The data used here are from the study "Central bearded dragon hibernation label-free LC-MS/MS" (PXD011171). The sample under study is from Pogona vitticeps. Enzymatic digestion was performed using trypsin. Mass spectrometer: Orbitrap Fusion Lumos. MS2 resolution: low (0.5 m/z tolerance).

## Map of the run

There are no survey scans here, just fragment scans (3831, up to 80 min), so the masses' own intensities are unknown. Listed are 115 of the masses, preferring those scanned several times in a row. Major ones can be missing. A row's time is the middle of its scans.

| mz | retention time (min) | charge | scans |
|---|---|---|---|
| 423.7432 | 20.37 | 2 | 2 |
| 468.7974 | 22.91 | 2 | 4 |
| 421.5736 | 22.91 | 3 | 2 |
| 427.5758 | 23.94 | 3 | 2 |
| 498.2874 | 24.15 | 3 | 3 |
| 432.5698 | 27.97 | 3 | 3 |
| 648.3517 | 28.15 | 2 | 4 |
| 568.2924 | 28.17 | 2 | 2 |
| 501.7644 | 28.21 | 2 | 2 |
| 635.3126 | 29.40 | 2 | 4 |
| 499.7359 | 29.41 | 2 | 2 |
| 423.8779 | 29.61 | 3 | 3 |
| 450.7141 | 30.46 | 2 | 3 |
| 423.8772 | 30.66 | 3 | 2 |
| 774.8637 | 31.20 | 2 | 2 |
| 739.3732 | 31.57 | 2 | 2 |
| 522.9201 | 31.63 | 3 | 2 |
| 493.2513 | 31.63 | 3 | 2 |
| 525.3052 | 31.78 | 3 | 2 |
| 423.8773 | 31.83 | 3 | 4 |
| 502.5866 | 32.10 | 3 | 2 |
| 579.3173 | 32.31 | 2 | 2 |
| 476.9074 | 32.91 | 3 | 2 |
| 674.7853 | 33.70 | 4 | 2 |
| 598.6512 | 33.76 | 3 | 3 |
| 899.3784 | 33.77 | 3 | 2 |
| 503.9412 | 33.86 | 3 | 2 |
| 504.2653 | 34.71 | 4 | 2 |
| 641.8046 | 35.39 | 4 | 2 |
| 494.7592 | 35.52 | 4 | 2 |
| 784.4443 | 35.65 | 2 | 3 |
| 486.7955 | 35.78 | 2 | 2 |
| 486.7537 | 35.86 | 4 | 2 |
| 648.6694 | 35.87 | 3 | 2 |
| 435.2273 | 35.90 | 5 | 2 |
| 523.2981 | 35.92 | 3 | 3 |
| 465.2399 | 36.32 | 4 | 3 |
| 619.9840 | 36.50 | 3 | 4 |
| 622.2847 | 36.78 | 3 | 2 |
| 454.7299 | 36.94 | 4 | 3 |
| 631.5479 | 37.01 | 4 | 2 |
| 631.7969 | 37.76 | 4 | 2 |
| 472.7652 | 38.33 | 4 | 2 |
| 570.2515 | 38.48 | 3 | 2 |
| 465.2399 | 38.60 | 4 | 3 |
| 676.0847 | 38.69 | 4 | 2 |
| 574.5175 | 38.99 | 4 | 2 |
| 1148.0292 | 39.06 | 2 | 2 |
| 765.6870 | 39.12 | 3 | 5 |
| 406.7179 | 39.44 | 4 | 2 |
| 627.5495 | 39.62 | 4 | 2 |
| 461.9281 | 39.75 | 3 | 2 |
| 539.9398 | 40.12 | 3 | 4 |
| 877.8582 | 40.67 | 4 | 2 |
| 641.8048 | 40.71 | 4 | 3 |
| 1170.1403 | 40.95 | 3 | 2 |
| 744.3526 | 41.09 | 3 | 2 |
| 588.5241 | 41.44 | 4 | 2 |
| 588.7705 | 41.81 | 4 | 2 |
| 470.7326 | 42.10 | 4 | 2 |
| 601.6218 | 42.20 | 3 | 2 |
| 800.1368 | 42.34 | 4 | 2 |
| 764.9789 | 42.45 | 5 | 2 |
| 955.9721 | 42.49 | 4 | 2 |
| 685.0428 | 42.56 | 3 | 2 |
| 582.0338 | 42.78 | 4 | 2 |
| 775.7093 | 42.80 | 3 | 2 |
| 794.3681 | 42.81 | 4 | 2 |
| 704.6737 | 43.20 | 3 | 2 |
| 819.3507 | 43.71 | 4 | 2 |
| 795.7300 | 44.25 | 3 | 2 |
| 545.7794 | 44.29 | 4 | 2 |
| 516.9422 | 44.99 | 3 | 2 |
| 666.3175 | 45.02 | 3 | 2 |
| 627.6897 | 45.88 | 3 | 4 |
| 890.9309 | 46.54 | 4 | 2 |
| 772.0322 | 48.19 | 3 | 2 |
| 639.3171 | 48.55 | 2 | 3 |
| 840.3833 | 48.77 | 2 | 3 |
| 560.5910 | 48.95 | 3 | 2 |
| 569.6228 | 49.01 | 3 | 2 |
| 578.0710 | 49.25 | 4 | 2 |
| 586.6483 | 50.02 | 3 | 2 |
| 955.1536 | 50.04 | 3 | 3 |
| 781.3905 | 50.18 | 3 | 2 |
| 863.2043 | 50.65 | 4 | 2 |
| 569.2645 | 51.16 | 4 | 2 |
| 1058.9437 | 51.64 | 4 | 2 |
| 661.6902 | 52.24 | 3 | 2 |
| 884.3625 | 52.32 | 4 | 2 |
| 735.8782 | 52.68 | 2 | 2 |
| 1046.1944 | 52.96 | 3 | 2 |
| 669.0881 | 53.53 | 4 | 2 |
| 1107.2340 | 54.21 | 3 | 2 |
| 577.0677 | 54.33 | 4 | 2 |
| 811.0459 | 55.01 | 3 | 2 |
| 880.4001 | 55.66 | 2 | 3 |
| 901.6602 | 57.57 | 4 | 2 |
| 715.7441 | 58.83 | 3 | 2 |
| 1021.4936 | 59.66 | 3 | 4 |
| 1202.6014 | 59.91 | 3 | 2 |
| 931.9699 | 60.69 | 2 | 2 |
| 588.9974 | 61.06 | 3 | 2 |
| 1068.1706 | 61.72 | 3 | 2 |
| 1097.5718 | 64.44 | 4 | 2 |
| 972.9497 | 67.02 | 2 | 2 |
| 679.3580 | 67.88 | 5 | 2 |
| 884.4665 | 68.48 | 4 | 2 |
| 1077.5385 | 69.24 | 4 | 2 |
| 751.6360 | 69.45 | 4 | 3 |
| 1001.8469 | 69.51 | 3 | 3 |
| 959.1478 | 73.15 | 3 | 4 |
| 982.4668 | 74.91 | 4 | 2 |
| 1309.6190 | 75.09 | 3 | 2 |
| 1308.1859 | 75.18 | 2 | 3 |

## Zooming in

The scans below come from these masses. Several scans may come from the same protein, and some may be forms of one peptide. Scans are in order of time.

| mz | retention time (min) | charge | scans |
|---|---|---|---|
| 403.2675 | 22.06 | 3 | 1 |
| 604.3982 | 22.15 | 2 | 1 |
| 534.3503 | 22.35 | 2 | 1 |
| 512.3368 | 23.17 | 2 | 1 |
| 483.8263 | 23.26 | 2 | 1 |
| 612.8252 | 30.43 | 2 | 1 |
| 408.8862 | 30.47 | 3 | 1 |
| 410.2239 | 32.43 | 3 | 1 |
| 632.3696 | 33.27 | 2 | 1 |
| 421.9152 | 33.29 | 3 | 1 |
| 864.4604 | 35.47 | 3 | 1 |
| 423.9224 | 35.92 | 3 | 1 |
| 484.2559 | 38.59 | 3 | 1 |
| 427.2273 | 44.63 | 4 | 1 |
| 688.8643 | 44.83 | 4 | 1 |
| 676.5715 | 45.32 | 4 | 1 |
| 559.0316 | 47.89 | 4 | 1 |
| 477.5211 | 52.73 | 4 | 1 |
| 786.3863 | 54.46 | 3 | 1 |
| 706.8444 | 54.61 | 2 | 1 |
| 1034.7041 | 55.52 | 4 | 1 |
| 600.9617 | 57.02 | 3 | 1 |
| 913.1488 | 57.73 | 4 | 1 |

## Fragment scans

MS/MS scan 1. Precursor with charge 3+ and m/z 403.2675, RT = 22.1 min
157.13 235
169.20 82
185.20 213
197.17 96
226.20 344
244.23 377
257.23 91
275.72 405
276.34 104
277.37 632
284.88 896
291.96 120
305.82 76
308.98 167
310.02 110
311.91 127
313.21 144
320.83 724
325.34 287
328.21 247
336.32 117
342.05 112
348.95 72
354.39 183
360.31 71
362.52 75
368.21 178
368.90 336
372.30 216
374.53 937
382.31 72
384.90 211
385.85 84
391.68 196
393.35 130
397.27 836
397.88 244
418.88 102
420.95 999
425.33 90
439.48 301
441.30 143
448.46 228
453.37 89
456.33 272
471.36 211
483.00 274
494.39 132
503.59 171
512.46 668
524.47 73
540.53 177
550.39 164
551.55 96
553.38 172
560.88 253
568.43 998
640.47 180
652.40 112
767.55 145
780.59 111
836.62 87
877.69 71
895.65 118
Peak identities:
  568.43 y5
  374.53 y10+++
  284.88 y5++
  397.27 precursor-H2O+++
  320.83 b6++
  512.46 y9++ or b5
  244.23 y2
  226.20 y2-H2O
  483.00 b9++
  560.88 y10++
  157.13 a2 or b3++
  448.46 y8++
  372.30 y3
  185.20 b2
  471.36 y4
  640.47 b6
  767.55 y7
  313.21 b3
  441.30 b4
  494.39 b5-H2O
  311.91 b6-H2O++
  895.65 y8
  418.88 b8++
  453.37 y4-H2O
  836.62 b8
  348.95 y6++
  360.31 b7-H2O++
  877.69 y8-H2O
Candidate peptides:
1) SPKKAKPVKPK - 0.99

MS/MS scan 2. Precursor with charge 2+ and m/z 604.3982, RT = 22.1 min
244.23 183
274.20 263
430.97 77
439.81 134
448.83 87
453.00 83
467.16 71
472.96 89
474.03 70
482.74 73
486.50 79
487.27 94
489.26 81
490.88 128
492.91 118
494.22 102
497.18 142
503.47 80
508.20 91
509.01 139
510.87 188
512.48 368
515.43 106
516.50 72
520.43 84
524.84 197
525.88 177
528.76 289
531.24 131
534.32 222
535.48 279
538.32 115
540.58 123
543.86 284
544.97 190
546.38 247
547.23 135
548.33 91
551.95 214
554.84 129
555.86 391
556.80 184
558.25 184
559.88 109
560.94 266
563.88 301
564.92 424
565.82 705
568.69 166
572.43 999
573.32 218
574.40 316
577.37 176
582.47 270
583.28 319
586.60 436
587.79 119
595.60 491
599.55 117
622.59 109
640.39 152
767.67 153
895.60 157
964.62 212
The same neutral mass as scan 1, in a different charge state and at about the same time. Recurring here: scan 1's b6, b9++, y2, y7, y8 and y10++.
Peak identities:
  595.60 precursor-H2O++
  512.48 y9++ or b5
  560.94 y10++
  964.62 b9
  244.23 y2
  895.60 y8
  767.67 y7
  640.39 b6
  494.22 b5-H2O
  482.74 b9++
Candidate peptides:
1) SPKKAKPVKPK - 0.99

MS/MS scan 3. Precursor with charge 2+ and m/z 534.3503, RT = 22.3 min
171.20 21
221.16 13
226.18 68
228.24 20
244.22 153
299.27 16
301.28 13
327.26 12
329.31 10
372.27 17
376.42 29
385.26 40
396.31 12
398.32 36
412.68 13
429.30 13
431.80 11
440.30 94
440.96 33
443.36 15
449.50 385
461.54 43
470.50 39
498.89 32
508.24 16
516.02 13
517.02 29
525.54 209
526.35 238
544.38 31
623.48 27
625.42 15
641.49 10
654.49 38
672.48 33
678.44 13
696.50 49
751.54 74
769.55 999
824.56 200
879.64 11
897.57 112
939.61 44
Peak identities:
  769.55 y7
  449.50 y8++
  525.54 precursor-H2O++
  824.56 b8
  244.22 y2
  897.57 y8
  440.30 y8-H2O++
  751.54 y7-H2O
  226.18 y2-H2O
  696.50 b7
  385.26 y7++
  654.49 y6-H2O
  672.48 y6
  498.89 y9++
  544.38 y5
  376.42 y7-H2O++
  171.20 b2
  372.27 y3
  299.27 b3
  443.36 y4
  625.42 b6
  396.31 b4
Candidate peptides:
1) AVKPKTAKPK - 0.99

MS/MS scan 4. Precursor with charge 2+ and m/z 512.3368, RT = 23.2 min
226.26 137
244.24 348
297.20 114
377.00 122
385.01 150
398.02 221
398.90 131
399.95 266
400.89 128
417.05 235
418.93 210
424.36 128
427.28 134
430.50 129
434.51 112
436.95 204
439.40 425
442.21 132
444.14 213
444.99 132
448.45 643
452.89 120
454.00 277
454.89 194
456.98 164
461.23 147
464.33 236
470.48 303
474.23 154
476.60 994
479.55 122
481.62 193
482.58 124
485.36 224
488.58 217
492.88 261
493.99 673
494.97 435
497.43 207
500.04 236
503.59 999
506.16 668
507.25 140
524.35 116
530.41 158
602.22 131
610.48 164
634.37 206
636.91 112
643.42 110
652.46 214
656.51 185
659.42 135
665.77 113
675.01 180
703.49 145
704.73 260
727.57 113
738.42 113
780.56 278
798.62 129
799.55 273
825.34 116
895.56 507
Peak identities:
  503.59 precursor-H2O++
  448.45 y9++
  895.56 y9
  439.40 b9++
  244.24 y2
  780.56 b8
  399.95 y8++
  652.46 b7
  656.51 y6
  226.26 b2
  798.62 y8
  524.35 b6
  297.20 b3
  727.57 y7
Candidate peptides:
1) KPAAGVKKPK - 0.99

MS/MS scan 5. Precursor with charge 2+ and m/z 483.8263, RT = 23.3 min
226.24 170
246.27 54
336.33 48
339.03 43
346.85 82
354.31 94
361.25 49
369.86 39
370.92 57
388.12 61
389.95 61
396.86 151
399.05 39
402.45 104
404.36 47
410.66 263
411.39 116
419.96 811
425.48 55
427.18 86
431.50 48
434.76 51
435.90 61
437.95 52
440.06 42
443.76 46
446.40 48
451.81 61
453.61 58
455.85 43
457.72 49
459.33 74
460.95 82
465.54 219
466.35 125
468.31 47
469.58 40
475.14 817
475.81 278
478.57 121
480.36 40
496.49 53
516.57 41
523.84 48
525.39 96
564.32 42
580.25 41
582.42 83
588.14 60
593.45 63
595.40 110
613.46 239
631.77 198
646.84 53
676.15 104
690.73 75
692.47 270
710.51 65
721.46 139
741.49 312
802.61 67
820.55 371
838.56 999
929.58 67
Peak identities:
  838.56 y8
  475.14 precursor-H2O++
  419.96 y8++
  820.55 b8
  741.49 y7
  475.81 precursor-NH3++
  613.46 y6
  226.24 b2
  721.46 b7
  595.40 y6-H2O
  354.31 b3
  802.61 b8-H2O
  246.27 y2
  336.33 b3-H2O
  468.31 y5-NH3
Candidate peptides:
1) KPKKPAAVK - 0.85

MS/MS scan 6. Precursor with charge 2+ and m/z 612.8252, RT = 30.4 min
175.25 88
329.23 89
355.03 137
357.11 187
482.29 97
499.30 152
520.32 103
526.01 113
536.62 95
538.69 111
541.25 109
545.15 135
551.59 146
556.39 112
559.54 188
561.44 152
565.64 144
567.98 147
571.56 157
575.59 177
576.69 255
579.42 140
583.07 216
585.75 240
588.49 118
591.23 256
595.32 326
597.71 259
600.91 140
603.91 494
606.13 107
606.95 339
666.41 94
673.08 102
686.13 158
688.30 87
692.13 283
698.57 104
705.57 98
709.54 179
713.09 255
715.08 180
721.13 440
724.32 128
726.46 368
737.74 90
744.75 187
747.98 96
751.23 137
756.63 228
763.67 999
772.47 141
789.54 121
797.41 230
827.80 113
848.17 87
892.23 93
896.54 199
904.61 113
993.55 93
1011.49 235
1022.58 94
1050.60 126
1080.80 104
Peak identities:
  603.91 precursor-H2O++
  726.46 y8
  1011.49 y11
  797.41 y9
  896.54 y10
  499.30 b5
  724.32 b8
  1050.60 b12
  541.25 y6-NH3
  482.29 b5-NH3
  993.55 y11-H2O
  329.23 b3
  175.25 y1
Candidate peptides:
1) GRDVAPAGPGATR - 0.99

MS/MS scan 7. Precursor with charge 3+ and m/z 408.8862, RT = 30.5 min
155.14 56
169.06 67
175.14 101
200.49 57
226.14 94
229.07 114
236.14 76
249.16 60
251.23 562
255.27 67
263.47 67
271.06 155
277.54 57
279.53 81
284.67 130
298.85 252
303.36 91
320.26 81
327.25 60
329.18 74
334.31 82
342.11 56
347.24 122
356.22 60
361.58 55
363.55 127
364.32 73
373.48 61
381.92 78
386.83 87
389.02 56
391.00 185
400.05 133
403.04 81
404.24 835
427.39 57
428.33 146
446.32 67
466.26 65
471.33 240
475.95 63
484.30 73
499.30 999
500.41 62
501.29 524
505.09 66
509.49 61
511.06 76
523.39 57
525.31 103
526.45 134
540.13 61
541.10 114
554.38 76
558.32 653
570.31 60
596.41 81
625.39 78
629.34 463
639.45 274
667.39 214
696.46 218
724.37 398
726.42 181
The same neutral mass as scan 6, at another charge and at about the same time. Shared peaks include scan 6's b5, b8, y1 and y8.
Peak identities:
  499.30 b5
  404.24 y4
  558.32 y6
  251.23 y5++
  501.29 y5
  629.34 y7
  724.37 b8
  298.85 b6++
  471.33 a5
  667.39 b7
  726.42 y8
  428.33 b4
  347.24 y3
  175.14 y1
  334.31 b7++
  279.53 y6++
  596.41 b6
  484.30 y5-NH3
  500.41 b5 iso1
Candidate peptides:
1) GRDVAPAGPGATR - 0.99

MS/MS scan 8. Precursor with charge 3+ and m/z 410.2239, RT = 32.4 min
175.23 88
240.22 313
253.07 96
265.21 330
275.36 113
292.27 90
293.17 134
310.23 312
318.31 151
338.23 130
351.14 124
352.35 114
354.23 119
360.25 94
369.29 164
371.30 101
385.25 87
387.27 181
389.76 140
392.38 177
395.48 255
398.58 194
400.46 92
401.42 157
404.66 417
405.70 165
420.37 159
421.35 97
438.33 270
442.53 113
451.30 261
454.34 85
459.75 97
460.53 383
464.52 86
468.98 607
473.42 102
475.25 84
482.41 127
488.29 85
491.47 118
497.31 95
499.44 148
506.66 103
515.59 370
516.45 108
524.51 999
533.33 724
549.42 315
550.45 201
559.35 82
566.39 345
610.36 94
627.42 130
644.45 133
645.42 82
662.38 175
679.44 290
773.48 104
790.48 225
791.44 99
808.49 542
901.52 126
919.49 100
Peak identities:
  533.33 y8++
  468.98 y7++
  808.49 y6
  460.53 b7++
  566.39 y4
  265.21 a2
  310.23 y2
  679.44 y5
  438.33 y3
  293.17 b2
  901.52 b7-H2O
  773.48 b6-H2O
  919.49 b7
Candidate peptides:
1) YEKELQKYK - 0.99

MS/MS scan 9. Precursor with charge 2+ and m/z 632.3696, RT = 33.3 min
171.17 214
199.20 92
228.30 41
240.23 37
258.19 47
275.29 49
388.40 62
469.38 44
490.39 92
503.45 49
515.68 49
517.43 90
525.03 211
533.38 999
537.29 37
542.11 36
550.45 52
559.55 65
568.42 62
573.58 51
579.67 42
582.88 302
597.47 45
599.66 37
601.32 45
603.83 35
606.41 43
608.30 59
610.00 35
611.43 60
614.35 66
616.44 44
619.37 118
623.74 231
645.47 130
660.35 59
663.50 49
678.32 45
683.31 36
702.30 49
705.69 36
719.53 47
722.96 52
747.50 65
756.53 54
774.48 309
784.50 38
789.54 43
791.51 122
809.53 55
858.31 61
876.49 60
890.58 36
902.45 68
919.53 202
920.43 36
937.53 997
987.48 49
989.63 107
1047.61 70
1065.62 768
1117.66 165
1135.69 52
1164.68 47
Peak identities:
  533.38 y8++
  937.53 y7
  1065.62 y8
  774.48 y6
  582.88 y9++
  623.74 precursor-H2O++
  171.17 a2
  919.53 y7-H2O
  1117.66 b9
  645.47 y5
  619.37 b5
  989.63 b8
  490.39 b4
  199.20 b2
  517.43 y4
  1047.61 y8-H2O
  747.50 b6
  388.40 y3
  876.49 b7
  756.53 y6-H2O
  275.29 y2
  258.19 y2-NH3
  1164.68 y9
  719.53 a6
  601.32 b5-H2O
  469.38 y7++
Candidate peptides:
1) VVKYEKELQK - 0.99

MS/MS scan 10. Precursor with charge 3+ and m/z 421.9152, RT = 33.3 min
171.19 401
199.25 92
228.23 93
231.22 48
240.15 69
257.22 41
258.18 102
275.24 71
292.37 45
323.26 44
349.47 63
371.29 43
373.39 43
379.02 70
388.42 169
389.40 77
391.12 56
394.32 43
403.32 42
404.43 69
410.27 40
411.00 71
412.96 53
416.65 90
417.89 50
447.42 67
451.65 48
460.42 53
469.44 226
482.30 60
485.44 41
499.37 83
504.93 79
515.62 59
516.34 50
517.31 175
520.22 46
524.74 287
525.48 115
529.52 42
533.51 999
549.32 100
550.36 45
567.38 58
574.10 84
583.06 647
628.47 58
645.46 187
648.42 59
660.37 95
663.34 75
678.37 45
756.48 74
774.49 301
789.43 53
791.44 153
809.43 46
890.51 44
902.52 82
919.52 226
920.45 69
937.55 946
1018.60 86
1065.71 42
The same neutral mass as scan 9, in a different charge state and at about the same time. Shared peaks include that scan's y4, y5, y6, y7, y7++, y8, y8++ and y9++.
Peak identities:
  533.51 y8++
  937.55 y7
  583.06 y9++
  171.19 a2
  774.49 y6
  919.52 y7-H2O
  469.44 y7++
  645.46 y5
  517.31 y4
  258.18 y2-NH3
  199.25 b2
  574.10 y9-H2O++
  499.37 y4-H2O
  756.48 y6-H2O
  275.24 y2
  920.45 y7-H2O iso1
  323.26 y5++
  371.29 y3-NH3
  1065.71 y8
  257.22 y2-H2O
Candidate peptides:
1) VVKYEKELQK - 0.99

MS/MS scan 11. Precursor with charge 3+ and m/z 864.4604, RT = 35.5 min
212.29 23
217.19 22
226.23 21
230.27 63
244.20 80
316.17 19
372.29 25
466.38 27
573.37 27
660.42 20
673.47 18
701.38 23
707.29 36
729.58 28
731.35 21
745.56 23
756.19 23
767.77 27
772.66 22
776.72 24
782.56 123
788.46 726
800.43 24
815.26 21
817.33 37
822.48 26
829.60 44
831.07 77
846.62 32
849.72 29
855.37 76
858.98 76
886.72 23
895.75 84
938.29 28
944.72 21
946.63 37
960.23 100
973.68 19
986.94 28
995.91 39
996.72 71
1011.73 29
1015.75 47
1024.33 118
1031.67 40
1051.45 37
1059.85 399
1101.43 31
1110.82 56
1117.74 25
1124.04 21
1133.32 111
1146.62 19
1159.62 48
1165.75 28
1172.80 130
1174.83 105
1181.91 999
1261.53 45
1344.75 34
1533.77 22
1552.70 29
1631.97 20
Peak identities:
  1181.91 y22++
  788.46 y22+++
  1059.85 y20++
  1172.80 y22-H2O++
  782.56 y22-H2O+++ or y22-NH3+++
  1024.33 y19++
  1133.32 y21++
  1174.83 b22++
  960.23 y18++
  895.75 y17++
  244.20 y2
  230.27 b2
  1110.82 b21++
  1159.62 y10
  829.60 y7
  1031.67 y9
  1344.75 y12
  729.58 y13++
  372.29 y3
  212.29 b2-H2O
  701.38 y6
  226.23 y2-H2O
  944.72 y8
  1631.97 y15
  673.47 b6
Candidate peptides:
1) TKPFAQESASSLGKQSDKETVKPK - 0.99

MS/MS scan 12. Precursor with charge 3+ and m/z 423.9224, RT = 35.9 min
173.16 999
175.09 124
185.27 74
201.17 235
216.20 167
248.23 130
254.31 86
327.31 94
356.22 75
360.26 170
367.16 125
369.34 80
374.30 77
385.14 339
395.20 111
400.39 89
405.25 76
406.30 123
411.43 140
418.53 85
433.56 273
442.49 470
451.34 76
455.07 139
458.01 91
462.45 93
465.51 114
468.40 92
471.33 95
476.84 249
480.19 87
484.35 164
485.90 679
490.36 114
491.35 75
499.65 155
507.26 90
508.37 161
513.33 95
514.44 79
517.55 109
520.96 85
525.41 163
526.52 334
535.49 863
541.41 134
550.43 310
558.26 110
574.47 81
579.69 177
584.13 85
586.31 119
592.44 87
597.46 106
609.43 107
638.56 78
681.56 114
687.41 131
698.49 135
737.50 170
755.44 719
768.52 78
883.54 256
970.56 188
Peak identities:
  173.16 a2
  535.49 y10++
  755.44 y7
  485.90 y9++
  442.49 y8++
  385.14 y3
  526.52 y10-H2O++
  883.54 y8
  201.17 b2
  970.56 y9
  484.35 y4
  698.49 y6
  248.23 y2
  597.46 y5
  768.52 b8-H2O
Candidate peptides:
1) SLVSKGTLVHTK - 0.99

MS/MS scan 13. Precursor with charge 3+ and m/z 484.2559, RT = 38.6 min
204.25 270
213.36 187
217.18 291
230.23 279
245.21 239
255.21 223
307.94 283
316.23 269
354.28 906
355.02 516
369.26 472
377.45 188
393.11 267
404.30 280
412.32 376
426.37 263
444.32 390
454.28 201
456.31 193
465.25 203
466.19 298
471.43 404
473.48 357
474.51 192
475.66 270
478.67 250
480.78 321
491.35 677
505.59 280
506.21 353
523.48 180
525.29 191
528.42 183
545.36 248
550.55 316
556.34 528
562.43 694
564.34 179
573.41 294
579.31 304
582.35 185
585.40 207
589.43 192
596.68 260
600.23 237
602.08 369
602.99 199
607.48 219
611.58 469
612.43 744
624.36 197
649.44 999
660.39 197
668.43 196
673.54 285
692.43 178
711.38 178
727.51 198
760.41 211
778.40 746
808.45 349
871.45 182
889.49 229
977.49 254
Relative to scan 11, this peptide measures about 1140.61 Da lighter. Shared peaks include scan 11's b2 and b6. Shifted by that mass, divided by the ion's charge: that scan's y12 to 204.25 (y2 here), y15 to 491.35 (y5 here), y22++ to 611.58 (y12++ here).
Peak identities:
  649.44 y7
  778.40 y8
  562.43 y6
  491.35 y5
  611.58 y12++
  480.78 b9++
  673.54 b6
  404.30 y4
  230.23 b2
  204.25 y2
  977.49 y10
  478.67 precursor-H2O+++
  545.36 b5
  889.49 b8
  624.36 b12++
  456.31 b4-H2O
  871.45 b8-H2O
Candidate peptides:
1) TKPFAQESASSLGK - 0.99

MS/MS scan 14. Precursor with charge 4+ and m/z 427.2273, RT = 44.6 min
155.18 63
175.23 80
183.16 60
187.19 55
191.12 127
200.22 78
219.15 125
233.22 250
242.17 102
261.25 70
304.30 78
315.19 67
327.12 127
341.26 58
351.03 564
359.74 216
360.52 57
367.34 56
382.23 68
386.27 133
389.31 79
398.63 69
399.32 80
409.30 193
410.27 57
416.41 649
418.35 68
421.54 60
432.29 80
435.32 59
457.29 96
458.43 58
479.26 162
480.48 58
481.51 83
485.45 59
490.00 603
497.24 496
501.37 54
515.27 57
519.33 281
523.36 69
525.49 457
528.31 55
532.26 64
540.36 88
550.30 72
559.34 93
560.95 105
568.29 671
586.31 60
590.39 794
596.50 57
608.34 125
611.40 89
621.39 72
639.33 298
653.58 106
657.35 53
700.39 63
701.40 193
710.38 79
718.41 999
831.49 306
Peak identities:
  718.41 y6
  590.39 y5
  568.29 b6-H2O
  416.41 y7++
  490.00 y8++
  497.24 b5-H2O
  525.49 y9++
  831.49 y7
  639.33 b7-H2O
  519.33 y4
  359.74 y6++
  701.40 y6-NH3
  479.26 y13+++
  327.12 y8+++
  560.95 y10++
  175.23 y1
  432.29 y3
  710.38 b8-H2O
  304.30 y2
  382.23 b4-H2O
  586.31 b6
  183.16 b2-H2O
  596.50 y11++
  515.27 b5
  501.37 y4-H2O
  657.35 b7
Candidate peptides:
1) EAAKDAAAFIQASKER - 0.99

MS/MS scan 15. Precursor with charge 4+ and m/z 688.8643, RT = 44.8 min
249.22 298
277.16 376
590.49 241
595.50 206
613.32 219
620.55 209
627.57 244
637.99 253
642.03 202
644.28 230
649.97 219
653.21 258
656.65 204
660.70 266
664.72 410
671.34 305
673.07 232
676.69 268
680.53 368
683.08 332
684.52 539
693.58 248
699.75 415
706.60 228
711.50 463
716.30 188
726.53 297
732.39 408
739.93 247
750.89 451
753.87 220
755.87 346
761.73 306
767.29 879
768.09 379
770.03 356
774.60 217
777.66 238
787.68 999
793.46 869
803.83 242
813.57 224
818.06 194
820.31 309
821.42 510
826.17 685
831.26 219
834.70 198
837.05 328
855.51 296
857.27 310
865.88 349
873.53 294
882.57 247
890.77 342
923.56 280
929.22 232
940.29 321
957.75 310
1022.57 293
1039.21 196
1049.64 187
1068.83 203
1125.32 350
Peak identities:
  793.46 y7
  826.17 y15++
  684.52 precursor-H2O++++
  750.89 b14++
  277.16 b2
  770.03 b21+++
  1125.32 y21++
  865.88 b16++
  890.77 y16++
  940.29 y17++
  249.22 a2
  726.53 y13++
  1022.57 y9
  693.58 y19+++
  620.55 b17+++
Candidate peptides:
1) YLVQNGAQVEAKAKDDQTPLHISAR - 0.99

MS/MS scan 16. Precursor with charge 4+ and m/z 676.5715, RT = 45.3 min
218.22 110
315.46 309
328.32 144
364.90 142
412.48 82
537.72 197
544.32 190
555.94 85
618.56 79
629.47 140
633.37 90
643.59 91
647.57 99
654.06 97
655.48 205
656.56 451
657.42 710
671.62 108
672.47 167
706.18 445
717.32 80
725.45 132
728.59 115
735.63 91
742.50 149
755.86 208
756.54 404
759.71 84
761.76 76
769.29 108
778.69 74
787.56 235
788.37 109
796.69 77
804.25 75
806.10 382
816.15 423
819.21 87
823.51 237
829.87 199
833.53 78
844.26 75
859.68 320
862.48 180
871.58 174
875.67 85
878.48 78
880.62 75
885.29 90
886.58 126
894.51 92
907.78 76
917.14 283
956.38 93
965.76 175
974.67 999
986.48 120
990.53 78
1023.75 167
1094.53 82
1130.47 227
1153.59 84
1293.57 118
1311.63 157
Peak identities:
  974.67 y18++
  657.42 b6
  656.56 y12++
  706.18 y13++
  816.15 y15++
  756.54 b7
  859.68 y16++
  917.14 y17++
  787.56 y14++
  1130.47 b11
  544.32 b5
  862.48 y8
  871.58 b8
  672.47 precursor-H2O++++
  1311.63 y12
  725.45 y7
  986.48 b9
  1293.57 b12
  218.22 y2
  647.57 b12++ or y12-H2O++
  1153.59 y10
  990.53 y9
  844.26 y8-H2O
  778.69 y14-H2O++
Candidate peptides:
1) SGRENIVDDSGYVSAYKHAGTYDAK - 0.99

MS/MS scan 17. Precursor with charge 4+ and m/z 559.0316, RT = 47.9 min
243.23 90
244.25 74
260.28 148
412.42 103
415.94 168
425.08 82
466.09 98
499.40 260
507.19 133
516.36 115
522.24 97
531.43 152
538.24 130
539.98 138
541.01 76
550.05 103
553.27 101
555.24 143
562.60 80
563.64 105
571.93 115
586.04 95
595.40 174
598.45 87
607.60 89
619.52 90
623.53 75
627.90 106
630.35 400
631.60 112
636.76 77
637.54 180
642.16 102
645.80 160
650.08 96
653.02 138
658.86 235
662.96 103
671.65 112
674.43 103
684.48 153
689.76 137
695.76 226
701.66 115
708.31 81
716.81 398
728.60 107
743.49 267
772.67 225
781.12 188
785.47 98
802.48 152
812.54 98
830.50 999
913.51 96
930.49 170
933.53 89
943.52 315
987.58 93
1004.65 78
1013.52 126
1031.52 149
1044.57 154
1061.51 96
Peak identities:
  830.50 y7
  630.35 y5
  943.52 y8
  743.49 y6
  499.40 y4
  595.40 b10++
  645.80 b11++
  531.43 b9++
  802.48 b14++
  260.28 b2
  412.42 y3
  1061.51 b9
  987.58 y17++
  933.53 b8
  636.76 b11-H2O++
Candidate peptides:
1) MQSSLRTEQQTISLMSHQK - 0.99

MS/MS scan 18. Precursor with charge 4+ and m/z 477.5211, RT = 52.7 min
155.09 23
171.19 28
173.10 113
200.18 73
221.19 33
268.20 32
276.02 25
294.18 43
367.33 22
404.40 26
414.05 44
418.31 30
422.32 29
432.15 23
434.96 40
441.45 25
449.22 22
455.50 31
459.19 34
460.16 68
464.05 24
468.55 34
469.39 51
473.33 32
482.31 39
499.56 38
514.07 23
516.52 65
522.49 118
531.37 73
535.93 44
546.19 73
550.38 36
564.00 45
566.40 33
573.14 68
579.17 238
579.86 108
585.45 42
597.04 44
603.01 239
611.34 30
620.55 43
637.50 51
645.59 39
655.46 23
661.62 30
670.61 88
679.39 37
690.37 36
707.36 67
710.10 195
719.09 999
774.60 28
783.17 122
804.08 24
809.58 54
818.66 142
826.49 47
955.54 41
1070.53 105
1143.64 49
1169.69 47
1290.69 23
Peak identities:
  719.09 y12++
  603.01 y16+++
  579.17 y15+++
  710.10 y12-H2O++
  818.66 y14++
  783.17 y13++
  522.49 y13+++
  173.10 b2
  1070.53 y8
  670.61 y11++ or b13-H2O++
  1169.69 y9
  826.49 y6
  535.93 y8++
  294.18 y2
  585.45 y9++
  955.54 y7
  422.32 y3
  155.09 b2-H2O
Candidate peptides:
1) TAVAKPGLVDEFEKKFK - 0.99

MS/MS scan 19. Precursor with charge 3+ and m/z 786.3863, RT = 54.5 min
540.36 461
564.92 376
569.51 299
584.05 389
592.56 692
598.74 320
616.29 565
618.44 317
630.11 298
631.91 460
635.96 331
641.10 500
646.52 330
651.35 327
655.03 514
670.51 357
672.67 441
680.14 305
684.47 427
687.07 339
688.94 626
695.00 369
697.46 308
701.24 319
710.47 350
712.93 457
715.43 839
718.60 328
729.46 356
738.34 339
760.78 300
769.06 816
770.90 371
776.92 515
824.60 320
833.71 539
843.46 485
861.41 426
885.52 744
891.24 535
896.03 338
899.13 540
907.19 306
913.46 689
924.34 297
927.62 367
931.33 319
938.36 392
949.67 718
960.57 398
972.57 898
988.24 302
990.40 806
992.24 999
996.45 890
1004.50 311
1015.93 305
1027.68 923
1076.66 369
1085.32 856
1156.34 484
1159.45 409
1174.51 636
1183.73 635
Peak identities:
  992.24 y19++
  972.57 y9
  715.43 y6
  990.40 b9
  885.52 y8
  592.56 y11++
  1174.51 b11
  1183.73 y11
  616.29 y5
  861.41 b8
  635.96 y12++
Candidate peptides:
1) MKDDQDGAEPSPNSVAVTNLLR - 0.90

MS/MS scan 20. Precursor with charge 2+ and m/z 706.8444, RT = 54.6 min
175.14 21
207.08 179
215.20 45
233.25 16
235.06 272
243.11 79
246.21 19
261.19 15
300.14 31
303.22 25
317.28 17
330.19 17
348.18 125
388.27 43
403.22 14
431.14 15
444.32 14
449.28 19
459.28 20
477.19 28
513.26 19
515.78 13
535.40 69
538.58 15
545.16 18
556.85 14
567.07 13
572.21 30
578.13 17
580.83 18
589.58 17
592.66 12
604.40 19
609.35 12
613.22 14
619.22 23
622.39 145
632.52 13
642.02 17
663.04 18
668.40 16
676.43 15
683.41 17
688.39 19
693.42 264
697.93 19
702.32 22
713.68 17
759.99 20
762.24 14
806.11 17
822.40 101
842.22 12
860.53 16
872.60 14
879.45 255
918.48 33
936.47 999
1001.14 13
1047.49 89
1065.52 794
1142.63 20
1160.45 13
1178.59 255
Peak identities:
  936.47 y10
  1065.52 y11
  235.06 b2
  693.42 y7
  879.45 y9
  1178.59 y12
  207.08 a2
  622.39 y6
  348.18 b3
  822.40 y8
  1047.49 y11-H2O
  535.40 y5
  388.27 y4
  918.48 y10-H2O
  300.14 y3-NH3
  477.19 b4
  702.32 b7-H2O
  175.14 y1
Candidate peptides:
1) SFLEGGEASFAAAR - 0.99

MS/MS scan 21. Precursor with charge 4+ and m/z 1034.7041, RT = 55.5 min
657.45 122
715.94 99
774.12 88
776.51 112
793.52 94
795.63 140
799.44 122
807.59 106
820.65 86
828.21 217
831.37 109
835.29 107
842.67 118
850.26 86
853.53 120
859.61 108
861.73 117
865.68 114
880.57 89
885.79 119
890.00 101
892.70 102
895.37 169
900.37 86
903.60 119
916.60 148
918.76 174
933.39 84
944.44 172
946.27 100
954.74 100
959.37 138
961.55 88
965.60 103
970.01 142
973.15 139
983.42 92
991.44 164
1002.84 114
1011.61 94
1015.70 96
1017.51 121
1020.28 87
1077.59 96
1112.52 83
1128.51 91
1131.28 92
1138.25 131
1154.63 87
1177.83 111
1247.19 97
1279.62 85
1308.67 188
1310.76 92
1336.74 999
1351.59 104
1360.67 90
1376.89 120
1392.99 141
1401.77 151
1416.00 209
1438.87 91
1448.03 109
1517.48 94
Peak identities:
  1336.74 y23++
  828.21 y7
  1308.67 y11
  944.44 b9
  991.44 y8
  1392.99 y24++
  657.45 y5
  831.37 b8
  1351.59 b12
  1154.63 y9
Candidate peptides:
1) QDSRSGTVIC(+57.02)SC(+57.02)LPGYTGPRC(+57.02)DEC(+57.02)APGYYGNPWQAR - 0.90

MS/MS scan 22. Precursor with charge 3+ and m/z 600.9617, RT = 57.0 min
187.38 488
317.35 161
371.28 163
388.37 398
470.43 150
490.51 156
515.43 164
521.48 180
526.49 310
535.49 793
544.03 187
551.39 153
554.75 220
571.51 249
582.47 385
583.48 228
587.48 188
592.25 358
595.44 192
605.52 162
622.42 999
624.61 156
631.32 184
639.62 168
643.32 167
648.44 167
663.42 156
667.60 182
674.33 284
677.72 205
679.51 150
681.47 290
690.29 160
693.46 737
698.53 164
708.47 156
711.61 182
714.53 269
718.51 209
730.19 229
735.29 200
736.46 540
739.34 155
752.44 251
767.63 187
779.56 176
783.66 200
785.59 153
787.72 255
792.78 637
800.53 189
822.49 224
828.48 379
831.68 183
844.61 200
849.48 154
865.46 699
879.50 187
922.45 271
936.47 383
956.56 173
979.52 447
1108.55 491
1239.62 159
Compared with scan 20, the neutral mass is about 388.19 Da heavier. The peaks in common include that scan's y4, y5, y6, y7, y8, y9 and y10. Shifted by that mass: scan 20's b3 to 736.46 (b6 here), b4 to 865.46 (b7 here).
Peak identities:
  622.42 y6
  535.49 y5
  693.46 y7
  865.46 b7
  736.46 b6
  1108.55 b10
  979.52 b9
  388.37 y4
  936.47 y10
  922.45 b8
  822.49 y8
  554.75 b10++
  718.51 b6-H2O
  879.50 y9
  371.28 b3-H2O or y4-NH3
  317.35 y3
  663.42 y13++
  708.47 a6
  490.51 b9++
Candidate peptides:
1) TMRSFLEGGEASFAAAR - 0.99

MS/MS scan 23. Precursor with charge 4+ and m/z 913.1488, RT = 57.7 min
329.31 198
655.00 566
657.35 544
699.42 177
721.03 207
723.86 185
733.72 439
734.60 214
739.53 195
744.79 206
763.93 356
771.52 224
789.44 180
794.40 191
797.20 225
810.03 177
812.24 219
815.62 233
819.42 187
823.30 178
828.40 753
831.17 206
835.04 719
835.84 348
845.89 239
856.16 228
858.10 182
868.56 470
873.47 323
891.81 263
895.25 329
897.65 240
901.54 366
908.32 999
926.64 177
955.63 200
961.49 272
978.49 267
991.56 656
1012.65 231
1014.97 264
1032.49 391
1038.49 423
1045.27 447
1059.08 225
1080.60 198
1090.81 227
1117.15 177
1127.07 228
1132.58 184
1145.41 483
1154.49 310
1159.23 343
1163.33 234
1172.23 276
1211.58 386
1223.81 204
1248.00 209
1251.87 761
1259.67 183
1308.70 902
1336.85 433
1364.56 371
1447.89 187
Relative to scan 21, the neutral mass is about 486.22 Da lighter. Shared peaks include that scan's y5, y7, y9, y11 and y23++.
Peak identities:
  1308.70 y11
  828.40 y7
  835.04 y14++
  991.56 y8 or b18++
  655.00 y11++
  657.35 y5
  1336.85 y23++
  1211.58 y10
  1154.49 y9
  978.49 b9
  1127.07 b20-H2O++
  771.52 y6
  329.31 y5++
  1132.58 b11
  1259.67 y21++
Candidate peptides:
1) SGTVIC(+57.02)SC(+57.02)LPGYTGPRC(+57.02)DEC(+57.02)APGYYGNPWQAR - 0.90

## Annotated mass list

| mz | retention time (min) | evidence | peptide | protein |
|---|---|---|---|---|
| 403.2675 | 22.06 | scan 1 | SPKKAKPVKPK | H1-4 |
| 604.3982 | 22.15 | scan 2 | SPKKAKPVKPK | H1-4 |
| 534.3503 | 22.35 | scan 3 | AVKPKTAKPK | H1-4 |
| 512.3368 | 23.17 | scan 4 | KPAAGVKKPK | H1-4 |
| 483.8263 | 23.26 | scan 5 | KPKKPAAVK | H1-4 |
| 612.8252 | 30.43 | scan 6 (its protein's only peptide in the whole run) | GRDVAPAGPGATR | PBXIP1 (rests on one peptide) |
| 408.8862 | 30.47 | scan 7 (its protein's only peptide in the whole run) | GRDVAPAGPGATR | PBXIP1 (rests on one peptide) |
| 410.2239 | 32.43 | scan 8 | YEKELQKYK | ATP5PD |
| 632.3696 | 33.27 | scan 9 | VVKYEKELQK | ATP5PD |
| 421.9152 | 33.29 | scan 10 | VVKYEKELQK | ATP5PD |
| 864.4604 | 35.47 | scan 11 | TKPFAQESASSLGKQSDKETVKPK | ANK3 |
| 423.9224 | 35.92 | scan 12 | SLVSKGTLVHTK | H1-4 |
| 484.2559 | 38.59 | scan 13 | TKPFAQESASSLGK | ANK3 |
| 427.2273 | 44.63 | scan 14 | EAAKDAAAFIQASKER | ATP5PD |
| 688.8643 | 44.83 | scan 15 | YLVQNGAQVEAKAKDDQTPLHISAR | ANK3 |
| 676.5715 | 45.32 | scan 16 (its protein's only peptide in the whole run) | SGRENIVDDSGYVSAYKHAGTYDAK | TPPP3 (rests on one peptide) |
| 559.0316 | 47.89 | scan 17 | MQSSLRTEQQTISLMSHQK | ANK3 |
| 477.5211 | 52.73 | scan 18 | TAVAKPGLVDEFEKKFK | ATP5PD |
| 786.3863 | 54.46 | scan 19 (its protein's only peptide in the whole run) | MKDDQDGAEPSPNSVAVTNLLR | SPATA20 (rests on one peptide) |
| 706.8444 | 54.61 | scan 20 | SFLEGGEASFAAAR | Oxaloacetate tautomerase fahd2, mitochondrial (A0A6J0SLW4) |
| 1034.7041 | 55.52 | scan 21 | QDSRSGTVIC(+57.02)SC(+57.02)LPGYTGPRC(+57.02)DEC(+57.02)APGYYGNPWQAR | LAMB2 |
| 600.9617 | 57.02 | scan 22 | TMRSFLEGGEASFAAAR | Oxaloacetate tautomerase fahd2, mitochondrial (A0A6J0SLW4) |
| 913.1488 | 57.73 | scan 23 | SGTVIC(+57.02)SC(+57.02)LPGYTGPRC(+57.02)DEC(+57.02)APGYYGNPWQAR | LAMB2 |

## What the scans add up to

- Scans 1, 2, 3, 4, 5 and 12: 5 peptides of Histone H1.4 (H1-4, A0A6J0T843). These scans cover residues 88-99, 134-143, 155-163, 168-178 and 189-198 of its 215 residues.
- Scans 8, 9, 10, 14 and 18: 4 peptides of ATP synthase subunit d, mitochondrial (ATP5PD, A0A6J0UPL3). These scans cover residues 59-75 and 96-123 of its 161 residues.
- Scans 11, 13, 15 and 17: 4 peptides of Ankyrin-3 isoform X1 (ANK3, A0ABM5G0R0). These scans cover residues 485-509 and 4240-4282 of its 4437 residues.
- Scans 20 and 22: 2 peptides of Oxaloacetate tautomerase fahd2, mitochondrial (LOC110072118, A0A6J0SLW4). These scans cover residues 79-95 of its 328 residues.
- Scans 21 and 23: 2 peptides of Laminin subunit beta-2 (LAMB2, A0A6J0TR89). These scans cover residues 925-960 of its 1776 residues.